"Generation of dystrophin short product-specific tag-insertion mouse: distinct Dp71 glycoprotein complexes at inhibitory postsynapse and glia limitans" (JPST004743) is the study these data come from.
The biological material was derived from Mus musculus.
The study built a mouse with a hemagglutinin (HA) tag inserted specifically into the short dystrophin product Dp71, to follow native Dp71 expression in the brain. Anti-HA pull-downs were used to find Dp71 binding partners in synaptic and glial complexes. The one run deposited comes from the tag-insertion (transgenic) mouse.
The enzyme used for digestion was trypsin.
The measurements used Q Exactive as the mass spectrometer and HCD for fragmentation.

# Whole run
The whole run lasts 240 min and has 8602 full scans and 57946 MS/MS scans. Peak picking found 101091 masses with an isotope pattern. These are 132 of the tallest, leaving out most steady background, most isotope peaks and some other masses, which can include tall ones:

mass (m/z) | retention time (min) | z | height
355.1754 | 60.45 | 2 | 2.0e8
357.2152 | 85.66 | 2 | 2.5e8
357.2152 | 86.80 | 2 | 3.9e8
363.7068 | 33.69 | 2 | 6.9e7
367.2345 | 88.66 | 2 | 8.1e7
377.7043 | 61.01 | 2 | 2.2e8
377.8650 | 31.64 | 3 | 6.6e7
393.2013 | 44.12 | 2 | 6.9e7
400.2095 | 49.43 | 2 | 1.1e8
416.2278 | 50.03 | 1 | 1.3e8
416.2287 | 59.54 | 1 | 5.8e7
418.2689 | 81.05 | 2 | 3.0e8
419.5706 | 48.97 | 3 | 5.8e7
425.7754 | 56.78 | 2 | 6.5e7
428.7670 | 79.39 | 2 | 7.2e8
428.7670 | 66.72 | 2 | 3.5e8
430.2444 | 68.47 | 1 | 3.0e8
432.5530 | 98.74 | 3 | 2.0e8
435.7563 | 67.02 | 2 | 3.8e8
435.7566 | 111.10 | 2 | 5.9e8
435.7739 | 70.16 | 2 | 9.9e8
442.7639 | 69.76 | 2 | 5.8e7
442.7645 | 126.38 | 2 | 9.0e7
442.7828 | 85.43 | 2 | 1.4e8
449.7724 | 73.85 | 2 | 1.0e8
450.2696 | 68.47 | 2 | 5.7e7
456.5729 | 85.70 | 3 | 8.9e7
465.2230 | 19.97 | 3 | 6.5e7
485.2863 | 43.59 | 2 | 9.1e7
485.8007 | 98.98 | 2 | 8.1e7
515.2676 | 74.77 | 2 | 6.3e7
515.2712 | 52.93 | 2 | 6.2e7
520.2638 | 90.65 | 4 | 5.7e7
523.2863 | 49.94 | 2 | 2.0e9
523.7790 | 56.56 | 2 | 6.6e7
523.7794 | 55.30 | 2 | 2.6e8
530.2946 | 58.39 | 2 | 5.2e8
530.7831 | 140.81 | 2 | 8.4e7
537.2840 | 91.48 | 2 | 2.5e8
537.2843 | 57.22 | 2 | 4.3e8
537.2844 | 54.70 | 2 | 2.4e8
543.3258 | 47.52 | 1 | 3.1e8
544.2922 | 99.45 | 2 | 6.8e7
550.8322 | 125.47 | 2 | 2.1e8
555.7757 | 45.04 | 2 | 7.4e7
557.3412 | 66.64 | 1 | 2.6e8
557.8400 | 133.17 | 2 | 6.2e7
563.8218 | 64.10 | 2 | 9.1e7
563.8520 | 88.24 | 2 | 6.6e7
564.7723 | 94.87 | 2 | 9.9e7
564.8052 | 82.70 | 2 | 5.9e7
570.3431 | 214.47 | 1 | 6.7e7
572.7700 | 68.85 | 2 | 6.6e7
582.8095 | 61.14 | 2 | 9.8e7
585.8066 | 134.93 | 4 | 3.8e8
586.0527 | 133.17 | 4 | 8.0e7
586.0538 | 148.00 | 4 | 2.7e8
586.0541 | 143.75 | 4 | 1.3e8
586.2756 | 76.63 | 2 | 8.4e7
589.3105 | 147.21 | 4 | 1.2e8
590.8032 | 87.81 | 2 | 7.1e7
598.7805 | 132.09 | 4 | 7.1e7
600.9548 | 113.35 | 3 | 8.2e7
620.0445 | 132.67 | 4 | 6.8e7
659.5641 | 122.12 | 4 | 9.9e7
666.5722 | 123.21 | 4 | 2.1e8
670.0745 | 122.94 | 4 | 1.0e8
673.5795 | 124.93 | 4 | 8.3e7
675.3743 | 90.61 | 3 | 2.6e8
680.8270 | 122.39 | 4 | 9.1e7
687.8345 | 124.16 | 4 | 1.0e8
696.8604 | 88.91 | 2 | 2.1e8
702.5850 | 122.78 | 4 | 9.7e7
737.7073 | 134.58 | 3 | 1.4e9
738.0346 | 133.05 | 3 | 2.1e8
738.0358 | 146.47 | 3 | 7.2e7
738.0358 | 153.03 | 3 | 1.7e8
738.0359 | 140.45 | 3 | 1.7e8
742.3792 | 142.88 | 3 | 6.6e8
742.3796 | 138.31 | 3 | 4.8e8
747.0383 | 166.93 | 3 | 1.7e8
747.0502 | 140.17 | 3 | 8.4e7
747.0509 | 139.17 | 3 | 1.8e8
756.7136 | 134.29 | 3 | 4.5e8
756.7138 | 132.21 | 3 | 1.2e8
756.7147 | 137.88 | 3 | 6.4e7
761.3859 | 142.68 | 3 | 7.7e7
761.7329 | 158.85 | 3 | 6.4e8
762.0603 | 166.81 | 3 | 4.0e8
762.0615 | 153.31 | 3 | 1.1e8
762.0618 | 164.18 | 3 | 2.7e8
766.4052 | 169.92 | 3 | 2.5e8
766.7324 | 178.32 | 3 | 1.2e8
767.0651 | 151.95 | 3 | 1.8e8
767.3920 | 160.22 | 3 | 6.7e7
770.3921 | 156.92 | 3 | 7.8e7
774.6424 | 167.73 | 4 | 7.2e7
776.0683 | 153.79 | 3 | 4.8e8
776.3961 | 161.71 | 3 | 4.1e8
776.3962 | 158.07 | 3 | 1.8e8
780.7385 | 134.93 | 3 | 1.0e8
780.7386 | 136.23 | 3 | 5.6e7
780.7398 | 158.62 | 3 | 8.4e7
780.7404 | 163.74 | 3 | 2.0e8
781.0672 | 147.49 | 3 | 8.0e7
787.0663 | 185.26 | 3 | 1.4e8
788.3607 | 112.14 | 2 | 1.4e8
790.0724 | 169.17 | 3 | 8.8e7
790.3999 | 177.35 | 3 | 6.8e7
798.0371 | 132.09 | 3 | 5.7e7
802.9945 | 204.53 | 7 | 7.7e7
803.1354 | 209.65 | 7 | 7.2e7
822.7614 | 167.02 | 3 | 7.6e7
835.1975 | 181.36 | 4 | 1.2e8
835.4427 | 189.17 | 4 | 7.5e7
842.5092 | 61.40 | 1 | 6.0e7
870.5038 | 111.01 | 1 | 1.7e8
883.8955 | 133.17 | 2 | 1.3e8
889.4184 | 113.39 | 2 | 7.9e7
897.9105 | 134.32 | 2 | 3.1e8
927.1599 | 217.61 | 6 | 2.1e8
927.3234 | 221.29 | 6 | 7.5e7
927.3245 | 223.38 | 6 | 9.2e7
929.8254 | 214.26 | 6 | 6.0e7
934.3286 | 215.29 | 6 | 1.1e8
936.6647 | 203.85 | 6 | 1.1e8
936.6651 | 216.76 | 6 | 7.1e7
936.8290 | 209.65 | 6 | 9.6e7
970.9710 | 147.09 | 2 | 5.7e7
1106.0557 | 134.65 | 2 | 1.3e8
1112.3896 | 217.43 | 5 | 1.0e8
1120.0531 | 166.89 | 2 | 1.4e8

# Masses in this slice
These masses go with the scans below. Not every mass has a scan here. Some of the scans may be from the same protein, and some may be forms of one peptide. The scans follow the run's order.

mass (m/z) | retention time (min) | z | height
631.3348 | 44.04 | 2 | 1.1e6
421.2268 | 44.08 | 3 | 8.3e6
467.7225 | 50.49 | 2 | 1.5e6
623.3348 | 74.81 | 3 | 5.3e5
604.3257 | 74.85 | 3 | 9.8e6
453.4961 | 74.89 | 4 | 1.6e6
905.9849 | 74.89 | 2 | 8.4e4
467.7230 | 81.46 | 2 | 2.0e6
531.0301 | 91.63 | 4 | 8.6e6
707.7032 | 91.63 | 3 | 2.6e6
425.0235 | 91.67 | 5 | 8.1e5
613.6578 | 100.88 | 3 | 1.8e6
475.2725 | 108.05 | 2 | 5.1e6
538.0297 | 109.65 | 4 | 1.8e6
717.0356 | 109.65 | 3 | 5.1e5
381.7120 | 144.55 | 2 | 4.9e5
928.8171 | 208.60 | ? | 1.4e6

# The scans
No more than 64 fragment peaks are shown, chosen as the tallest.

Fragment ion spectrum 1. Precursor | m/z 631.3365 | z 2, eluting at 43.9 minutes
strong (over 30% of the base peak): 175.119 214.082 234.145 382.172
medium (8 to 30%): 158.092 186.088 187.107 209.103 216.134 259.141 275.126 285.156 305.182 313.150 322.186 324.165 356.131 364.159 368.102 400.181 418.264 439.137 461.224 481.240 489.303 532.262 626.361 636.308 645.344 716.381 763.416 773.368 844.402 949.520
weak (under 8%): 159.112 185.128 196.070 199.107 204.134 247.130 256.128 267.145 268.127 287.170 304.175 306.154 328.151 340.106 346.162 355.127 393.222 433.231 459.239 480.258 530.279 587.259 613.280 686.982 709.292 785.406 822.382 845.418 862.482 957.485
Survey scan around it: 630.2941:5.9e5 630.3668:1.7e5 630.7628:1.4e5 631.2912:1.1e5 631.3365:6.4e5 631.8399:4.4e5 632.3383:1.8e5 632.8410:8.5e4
Assignment: [Formyl]-NAVSVHHALASK (90%)
Peak annotations: internal VS-CO 159.112; internal AL 185.128; a2 186.088; internal VS 187.107; b2-H2O 196.070; internal HA 209.103; b2 214.082; y2-H2O 216.134; y2 234.145; internal HH-CO 247.130; internal HH 275.126; a3 285.156; y3-H2O 287.170; y3 305.182; internal SVH-H2O 306.154; b3 313.150; internal HAL 322.186; internal SVH 324.165; internal HHA 346.162; b4-H2O 382.172; internal HALA 393.222; b4 400.181; y4 418.264; internal SVHH 461.224; b5-H2O 481.240; y5 489.303; y6 626.361; b6 636.308; y7 763.416; b7 773.368; b8 844.402; y8 862.482; y9 949.520; b9 957.485

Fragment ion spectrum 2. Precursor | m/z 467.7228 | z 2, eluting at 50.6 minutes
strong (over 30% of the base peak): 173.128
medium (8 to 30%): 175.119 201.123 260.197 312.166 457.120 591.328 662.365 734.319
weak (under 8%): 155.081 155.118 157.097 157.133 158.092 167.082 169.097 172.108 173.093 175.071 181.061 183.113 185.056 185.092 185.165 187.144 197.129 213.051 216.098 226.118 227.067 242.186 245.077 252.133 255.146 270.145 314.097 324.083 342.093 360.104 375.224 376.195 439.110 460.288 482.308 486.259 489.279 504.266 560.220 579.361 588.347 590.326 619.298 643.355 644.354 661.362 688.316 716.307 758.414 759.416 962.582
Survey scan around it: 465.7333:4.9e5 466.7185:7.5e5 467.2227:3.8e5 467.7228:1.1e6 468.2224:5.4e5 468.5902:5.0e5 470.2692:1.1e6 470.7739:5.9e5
Assignment: SLS[Formyl]DEDLK (90%)
Peak annotations: a2 173.128; b2-H2O 183.113; b2 201.123; internal DE-H2O 227.067; y2-H2O 242.186; internal DE 245.077; y2 260.197; internal S[Formyl]DE-H2O 342.093; internal S[Formyl]DE 360.104; y3 375.224; y4-H2O 486.259; y4 504.266; b5 560.220; y5 619.298; y6-H2O 716.307; y6 734.319

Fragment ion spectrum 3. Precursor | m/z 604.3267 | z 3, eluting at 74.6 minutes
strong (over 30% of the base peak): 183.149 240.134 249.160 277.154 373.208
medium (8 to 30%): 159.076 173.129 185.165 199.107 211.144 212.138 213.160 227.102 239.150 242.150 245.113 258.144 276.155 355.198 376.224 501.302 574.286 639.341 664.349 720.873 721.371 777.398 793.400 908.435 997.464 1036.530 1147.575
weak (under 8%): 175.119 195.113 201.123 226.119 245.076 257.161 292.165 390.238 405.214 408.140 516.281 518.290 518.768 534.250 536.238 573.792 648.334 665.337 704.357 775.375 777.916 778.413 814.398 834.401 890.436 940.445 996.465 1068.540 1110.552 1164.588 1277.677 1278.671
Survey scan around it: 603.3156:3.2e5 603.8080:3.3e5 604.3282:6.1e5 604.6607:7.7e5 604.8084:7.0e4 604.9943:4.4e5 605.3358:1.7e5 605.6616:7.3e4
Assignment: GTVLYLQKDEYKPEK (99%)
Peak annotations: b2 159.076; internal TV-CO 173.129; internal VL-CO 185.165; internal PE-CO 199.107; internal TV 201.123; internal VL 213.160; internal PE 227.102; b3-H2O 240.134; y4-H2O++ 242.150; internal DE 245.076; internal LY-CO 249.160; internal QK 257.161; b3 258.144; y2 276.155; internal LY 277.154; internal YK 292.165; y3-H2O 355.198; y3 373.208; internal VLY 376.224; internal LYL 390.238; internal YLQ 405.214; internal DEY 408.140; y4 501.302; b5-H2O 516.281; y8++ 518.768; internal KDEY 536.238; y9-H2O++ 573.792; y9-NH3++ 574.286; y10++ 639.341; y11++ 720.873; y11++ iso1 721.371; y7 908.435; y8 1036.530; y9 1164.588; y10 1277.677; y10 iso1 1278.671

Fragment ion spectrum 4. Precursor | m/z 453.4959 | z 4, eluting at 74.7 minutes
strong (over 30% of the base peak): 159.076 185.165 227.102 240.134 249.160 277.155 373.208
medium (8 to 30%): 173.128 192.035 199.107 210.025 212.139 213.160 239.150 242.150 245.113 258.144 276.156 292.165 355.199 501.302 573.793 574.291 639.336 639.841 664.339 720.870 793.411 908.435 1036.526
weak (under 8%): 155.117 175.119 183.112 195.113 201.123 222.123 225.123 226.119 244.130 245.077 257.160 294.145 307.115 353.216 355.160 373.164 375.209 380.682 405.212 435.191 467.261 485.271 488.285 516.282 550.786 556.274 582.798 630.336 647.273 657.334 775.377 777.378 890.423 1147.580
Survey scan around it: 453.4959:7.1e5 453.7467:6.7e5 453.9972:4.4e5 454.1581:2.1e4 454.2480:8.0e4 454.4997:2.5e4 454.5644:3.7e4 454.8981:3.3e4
Same neutral mass as scan 3, at another charge and at about the same time. Shared peaks include scan 3's b3, y2, y3, y4, y7, y8, y10++ and y11++.
Assignment: GTVLYLQKDEYKPEK (99%)
Peak annotations: b2 159.076; internal TV-CO 173.128; internal TV-H2O 183.112; internal VL-CO 185.165; internal PE-CO 199.107; internal TV 201.123; internal VL 213.160; internal PE 227.102; b3-H2O 240.134; y4-H2O++ 242.150; internal KD 244.130; internal DE 245.077; internal LY-CO 249.160; internal QK 257.160; b3 258.144; y2 276.156; internal LY 277.155; internal YK 292.165; b4-H2O 353.216; y3-H2O 355.199; y3 373.208; internal YLQ 405.212; internal LQKD 485.271; y4 501.302; b5-H2O 516.282; y9-H2O++ 573.793; y9-H2O++ iso1 574.291; y9++ 582.798; y10-H2O++ 630.336; y10++ 639.336; y10++ iso1 639.841; y11++ 720.870; y6 793.411; y7-H2O 890.423; y7 908.435; y8 1036.526

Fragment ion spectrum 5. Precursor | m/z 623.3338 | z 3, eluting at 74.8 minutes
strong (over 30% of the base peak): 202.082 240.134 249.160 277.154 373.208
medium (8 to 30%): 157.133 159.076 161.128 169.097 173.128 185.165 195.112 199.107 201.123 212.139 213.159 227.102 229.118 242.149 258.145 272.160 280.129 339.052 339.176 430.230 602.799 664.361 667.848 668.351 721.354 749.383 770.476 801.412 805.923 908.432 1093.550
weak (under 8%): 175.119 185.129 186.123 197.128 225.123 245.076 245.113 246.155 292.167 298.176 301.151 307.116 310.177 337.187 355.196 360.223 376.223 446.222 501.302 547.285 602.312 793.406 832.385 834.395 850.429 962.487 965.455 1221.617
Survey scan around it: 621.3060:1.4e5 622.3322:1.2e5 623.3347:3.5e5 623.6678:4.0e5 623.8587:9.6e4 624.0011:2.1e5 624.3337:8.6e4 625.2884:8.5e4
Assignment: GTVLYLQKD[Carbamidomethyl]EYKPEK (40%); GTVLYLQK[Carbamidomethyl]DEYKPEK (20%); GTVLYLQKDE[Carbamidomethyl]YKPEK (15%); something unlisted (25%)
Peak annotations for the first candidate: b2 159.076; internal TV-CO 173.128; internal VL-CO 185.165; internal PE-CO 199.107; internal TV 201.123; internal VL 213.159; internal PE 227.102; b3-H2O 240.134; y4-H2O++ 242.149; internal LY-CO 249.160; b3 258.145; internal LY 277.154; internal YK 292.167; internal KD[Carbamidomethyl] 301.151; y3-H2O 355.196; y3 373.208; internal VLY 376.223; y4 501.302; y8++ 547.285; y9-NH3++ 602.799; y5 664.361; y10++ 667.848; y10++ iso1 668.351; y11++ 749.383; y6 793.406; y12++ 805.923; y7 965.455; y8 1093.550; y9 1221.617

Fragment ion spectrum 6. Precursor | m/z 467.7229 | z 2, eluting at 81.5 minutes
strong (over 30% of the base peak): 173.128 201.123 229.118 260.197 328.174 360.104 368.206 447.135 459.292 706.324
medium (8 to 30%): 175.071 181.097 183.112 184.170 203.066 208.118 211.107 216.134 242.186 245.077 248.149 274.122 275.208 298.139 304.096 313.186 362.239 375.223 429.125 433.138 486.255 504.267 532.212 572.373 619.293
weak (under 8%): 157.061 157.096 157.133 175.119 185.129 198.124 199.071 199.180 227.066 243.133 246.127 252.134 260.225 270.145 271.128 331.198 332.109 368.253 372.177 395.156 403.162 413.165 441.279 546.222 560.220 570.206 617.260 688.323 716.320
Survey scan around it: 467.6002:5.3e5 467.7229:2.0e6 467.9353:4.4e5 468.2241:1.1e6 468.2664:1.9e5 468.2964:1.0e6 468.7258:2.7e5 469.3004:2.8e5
Same precursor as scan 2, but 31 min later. A modification may sit on another residue here, which would move the fragments between the two sites. The peaks in common include scan 2's b5, y2, y3, y4 and y5.
Assignment: [Formyl]-SLSDEDLK (75%); S[Formyl]LSDEDLK (15%)
Peak annotations for the first candidate: a2 201.123; b2-H2O 211.107; b2 229.118; y2-H2O 242.186; y2 260.197; b3-H2O 298.139; internal SDE 332.109; internal DED 360.104; y3 375.223; b4-H2O 413.165; internal SDED 447.135; y4-H2O 486.255; y4 504.267; b5 560.220; y5 619.293; y6 706.324

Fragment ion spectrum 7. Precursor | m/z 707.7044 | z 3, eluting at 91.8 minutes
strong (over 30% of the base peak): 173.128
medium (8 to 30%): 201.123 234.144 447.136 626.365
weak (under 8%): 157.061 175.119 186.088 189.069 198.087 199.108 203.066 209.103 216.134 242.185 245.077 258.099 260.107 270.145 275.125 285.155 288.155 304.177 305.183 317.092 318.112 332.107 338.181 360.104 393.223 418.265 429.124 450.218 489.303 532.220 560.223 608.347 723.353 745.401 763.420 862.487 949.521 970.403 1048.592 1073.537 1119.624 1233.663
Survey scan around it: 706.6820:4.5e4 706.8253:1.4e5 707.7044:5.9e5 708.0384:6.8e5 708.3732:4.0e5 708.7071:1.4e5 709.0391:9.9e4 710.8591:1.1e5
Compared with scan 1, this peptide measures about 859.43 Da heavier. The peaks in common include scan 1's y2, y3, y4, y5, y6, y7, y8 and y9.
Assignment: SLSDEDLKNAVSVHHALASK (99%)
Peak annotations: a2 173.128; internal NA 186.088; b2 201.123; internal SD 203.066; internal HA 209.103; y2-H2O 216.134; y2 234.144; internal LK 242.185; internal DE 245.077; b3-H2O 270.145; internal HH 275.125; internal NAV 285.155; b3 288.155; y3 305.183; internal SDE 332.107; internal DED 360.104; internal HALA 393.223; y4 418.265; internal SDED 447.136; y5 489.303; b5 532.220; y6-H2O 608.347; y6 626.365; y7-H2O 745.401; y7 763.420; y8 862.487; y9 949.521; y10 1048.592; y11 1119.624; y12 1233.663

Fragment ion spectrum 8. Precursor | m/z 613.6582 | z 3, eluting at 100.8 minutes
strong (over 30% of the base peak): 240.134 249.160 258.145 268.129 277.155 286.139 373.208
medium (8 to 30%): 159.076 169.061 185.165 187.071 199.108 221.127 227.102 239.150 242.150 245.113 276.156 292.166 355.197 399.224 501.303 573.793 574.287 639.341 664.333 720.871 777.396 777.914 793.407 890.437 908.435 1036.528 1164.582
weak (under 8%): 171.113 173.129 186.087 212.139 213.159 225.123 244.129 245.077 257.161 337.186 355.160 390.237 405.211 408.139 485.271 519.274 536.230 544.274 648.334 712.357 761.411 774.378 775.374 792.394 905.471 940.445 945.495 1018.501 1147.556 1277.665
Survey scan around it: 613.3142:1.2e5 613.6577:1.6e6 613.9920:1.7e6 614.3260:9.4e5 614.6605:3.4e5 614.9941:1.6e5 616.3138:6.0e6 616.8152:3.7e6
Relative to scan 3, the neutral mass is about 27.99 Da heavier. Recurring here: scan 3's y3, y4, y7, y8, y9, y10, y10++ and y11++. Moved by the same mass: that scan's b2 to 187.071, b3 to 286.139.
Assignment: [Formyl]-GTVLYLQKDEYKPEK (65%); GT[Formyl]VLYLQKDEYKPEK (15%); something unlisted (20%)
Peak annotations for the first candidate: a2 159.076; b2-H2O 169.061; internal VL-CO 185.165; b2 187.071; internal PE-CO 199.108; internal VL 213.159; internal PE 227.102; y4-H2O++ 242.150; internal KD 244.129; internal DE 245.077; internal LY-CO 249.160; internal QK 257.161; a3 258.145; b3-H2O 268.129; y2 276.156; internal LY 277.155; b3 286.139; internal YK 292.166; y3-H2O 355.197; y3 373.208; internal LYL 390.237; b4 399.224; internal YLQ 405.211; internal DEY 408.139; internal LQKD 485.271; y4 501.303; b5-H2O 544.274; y9-H2O++ 573.793; y9-NH3++ 574.287; y10++ 639.341; y11-NH3++ 712.357; y11++ 720.871; y6 793.407; y7 908.435; y8 1036.528; y9-NH3 1147.556; y9 1164.582; y10 1277.665

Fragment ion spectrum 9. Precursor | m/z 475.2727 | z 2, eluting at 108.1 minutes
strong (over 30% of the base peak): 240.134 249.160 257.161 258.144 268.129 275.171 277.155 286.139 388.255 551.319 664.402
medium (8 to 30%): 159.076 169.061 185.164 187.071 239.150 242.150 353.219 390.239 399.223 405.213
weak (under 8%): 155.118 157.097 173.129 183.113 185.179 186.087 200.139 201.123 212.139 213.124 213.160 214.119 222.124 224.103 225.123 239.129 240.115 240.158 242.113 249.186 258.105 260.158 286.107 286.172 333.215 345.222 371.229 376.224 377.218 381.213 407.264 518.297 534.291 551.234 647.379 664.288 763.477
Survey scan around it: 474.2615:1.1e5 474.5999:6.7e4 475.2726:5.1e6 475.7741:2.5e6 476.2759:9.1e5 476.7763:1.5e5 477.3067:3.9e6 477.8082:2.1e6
Assignment: [Formyl]-GTVLYLQK (80%); GT[Formyl]VLYLQK (5%); something unlisted (15%)
Peak annotations for the first candidate: a2 159.076; b2-H2O 169.061; internal TV-CO 173.129; internal TV-H2O 183.113; internal VL-CO 185.164; b2 187.071; internal TV 201.123; internal VL 213.160; internal LQ 242.150; internal LY-CO 249.160; y2-H2O 257.161; a3 258.144; b3-H2O 268.129; y2 275.171; internal LY 277.155; b3 286.139; y3-NH3 371.229; internal VLY 376.224; b4-H2O 381.213; y3 388.255; internal LYL 390.239; b4 399.223; internal YLQ 405.213; internal LYLQ 518.297; y4-NH3 534.291; y4 551.319; y5-NH3 647.379; y5 664.402; y6 763.477

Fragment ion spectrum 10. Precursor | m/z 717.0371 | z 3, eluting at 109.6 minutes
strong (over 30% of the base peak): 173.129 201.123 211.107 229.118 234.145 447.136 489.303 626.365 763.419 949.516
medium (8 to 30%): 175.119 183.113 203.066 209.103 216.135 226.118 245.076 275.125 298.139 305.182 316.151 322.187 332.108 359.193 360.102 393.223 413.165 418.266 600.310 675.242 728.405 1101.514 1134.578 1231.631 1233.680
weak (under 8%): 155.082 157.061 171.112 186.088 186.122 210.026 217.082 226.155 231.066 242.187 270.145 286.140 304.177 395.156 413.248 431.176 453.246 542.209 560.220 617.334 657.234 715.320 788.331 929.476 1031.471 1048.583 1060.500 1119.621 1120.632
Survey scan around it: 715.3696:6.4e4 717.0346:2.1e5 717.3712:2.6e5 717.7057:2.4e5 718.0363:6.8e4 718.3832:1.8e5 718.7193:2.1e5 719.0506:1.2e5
Compared with scan 7, the neutral mass is about 28.00 Da heavier. The peaks in common include that scan's y4, y5, y6, y7, y9, y10, y11 and y12. Shifted by that mass: that scan's b2 to 229.118, b3 to 316.151, b5 to 560.220.
Assignment: [Formyl]-SLSDEDLKNAVSVHHALASK (90%)
Peak annotations: internal AV 171.112; internal NA 186.088; a2 201.123; internal SD 203.066; internal HA 209.103; b2-H2O 211.107; y2-H2O 216.135; internal DE-CO 217.082; b2 229.118; y2 234.145; internal LK 242.187; internal DE 245.076; internal HH 275.125; b3-H2O 298.139; y3 305.182; b3 316.151; internal HAL 322.187; internal SDE 332.108; internal DED 360.102; internal HALA 393.223; b4-H2O 413.165; internal KNAV 413.248; y4 418.266; b4 431.176; internal SDED 447.136; y5 489.303; b5-H2O 542.209; b5 560.220; y12++ 617.334; y6 626.365; b6-H2O 657.234; b6 675.242; y7 763.419; b7 788.331; y9 949.516; y10 1048.583; b10 1101.514; y11 1119.621; y11 iso1 1120.632; y12 1233.680

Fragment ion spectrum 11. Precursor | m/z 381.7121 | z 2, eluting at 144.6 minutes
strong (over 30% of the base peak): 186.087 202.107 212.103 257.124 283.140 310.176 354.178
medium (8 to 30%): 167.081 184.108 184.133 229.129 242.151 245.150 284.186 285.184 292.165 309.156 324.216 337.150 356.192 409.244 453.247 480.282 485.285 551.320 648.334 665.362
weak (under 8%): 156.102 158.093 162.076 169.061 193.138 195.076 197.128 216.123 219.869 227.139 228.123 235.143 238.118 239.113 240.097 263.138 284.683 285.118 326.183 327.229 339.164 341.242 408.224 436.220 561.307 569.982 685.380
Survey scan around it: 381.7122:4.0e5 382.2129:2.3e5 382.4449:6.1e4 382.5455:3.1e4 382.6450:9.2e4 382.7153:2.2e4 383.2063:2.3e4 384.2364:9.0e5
Assignment: PNAAVYK (98%)
Peak annotations: internal NA-CO 158.093; a2 184.108; internal NA 186.087; b2-NH3 195.076; b2 212.103; internal VY-CO 235.143; internal AAV 242.151; internal NAA 257.124; internal VY 263.138; b3 283.140; y2-H2O 292.165; y2 310.176; a4 326.183; b4-NH3 337.150; b4 354.178; internal NAAV 356.192; y3 409.244; b5-NH3 436.220; b5 453.247; y4 480.282; y5 551.320; y6-NH3 648.334; y6 665.362

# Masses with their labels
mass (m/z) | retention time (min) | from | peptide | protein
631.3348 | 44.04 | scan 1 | [Formyl]-NAVSVHHALASK | Psd3
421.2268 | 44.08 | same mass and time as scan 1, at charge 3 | [Formyl]-NAVSVHHALASK | Psd3
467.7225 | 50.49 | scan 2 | SLS[Formyl]DEDLK | Psd3
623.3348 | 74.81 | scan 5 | GTVLYLQKD[Carbamidomethyl]EYKPEK (only a guess) | Psd3, if the peptide is right
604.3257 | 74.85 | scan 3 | GTVLYLQKDEYKPEK | Psd3
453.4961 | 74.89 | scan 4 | GTVLYLQKDEYKPEK | Psd3
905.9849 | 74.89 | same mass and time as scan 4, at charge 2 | GTVLYLQKDEYKPEK | Psd3
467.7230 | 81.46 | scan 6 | [Formyl]-SLSDEDLK (site uncertain) | Psd3
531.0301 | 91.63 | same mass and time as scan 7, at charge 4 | SLSDEDLKNAVSVHHALASK | Psd3
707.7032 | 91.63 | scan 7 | SLSDEDLKNAVSVHHALASK | Psd3
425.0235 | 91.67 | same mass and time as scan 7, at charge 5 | SLSDEDLKNAVSVHHALASK | Psd3
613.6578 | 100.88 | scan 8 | [Formyl]-GTVLYLQKDEYKPEK (site uncertain) | Psd3
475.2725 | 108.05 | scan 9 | [Formyl]-GTVLYLQK (site uncertain) | Psd3
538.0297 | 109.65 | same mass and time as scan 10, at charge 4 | [Formyl]-SLSDEDLKNAVSVHHALASK | Psd3
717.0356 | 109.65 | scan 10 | [Formyl]-SLSDEDLKNAVSVHHALASK | Psd3
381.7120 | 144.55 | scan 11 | PNAAVYK | Psd3
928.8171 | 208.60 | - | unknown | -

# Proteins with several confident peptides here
- Scans 1, 2, 3, 4, 6, 7, 8, 9, 10 and 11: 6 peptides of PH and SEC7 domain-containing protein 3 (Psd3, Q2PFD7). These scans cover residues 771-777 and 810-844 of its 1037 residues. Scan 5 may belong here too.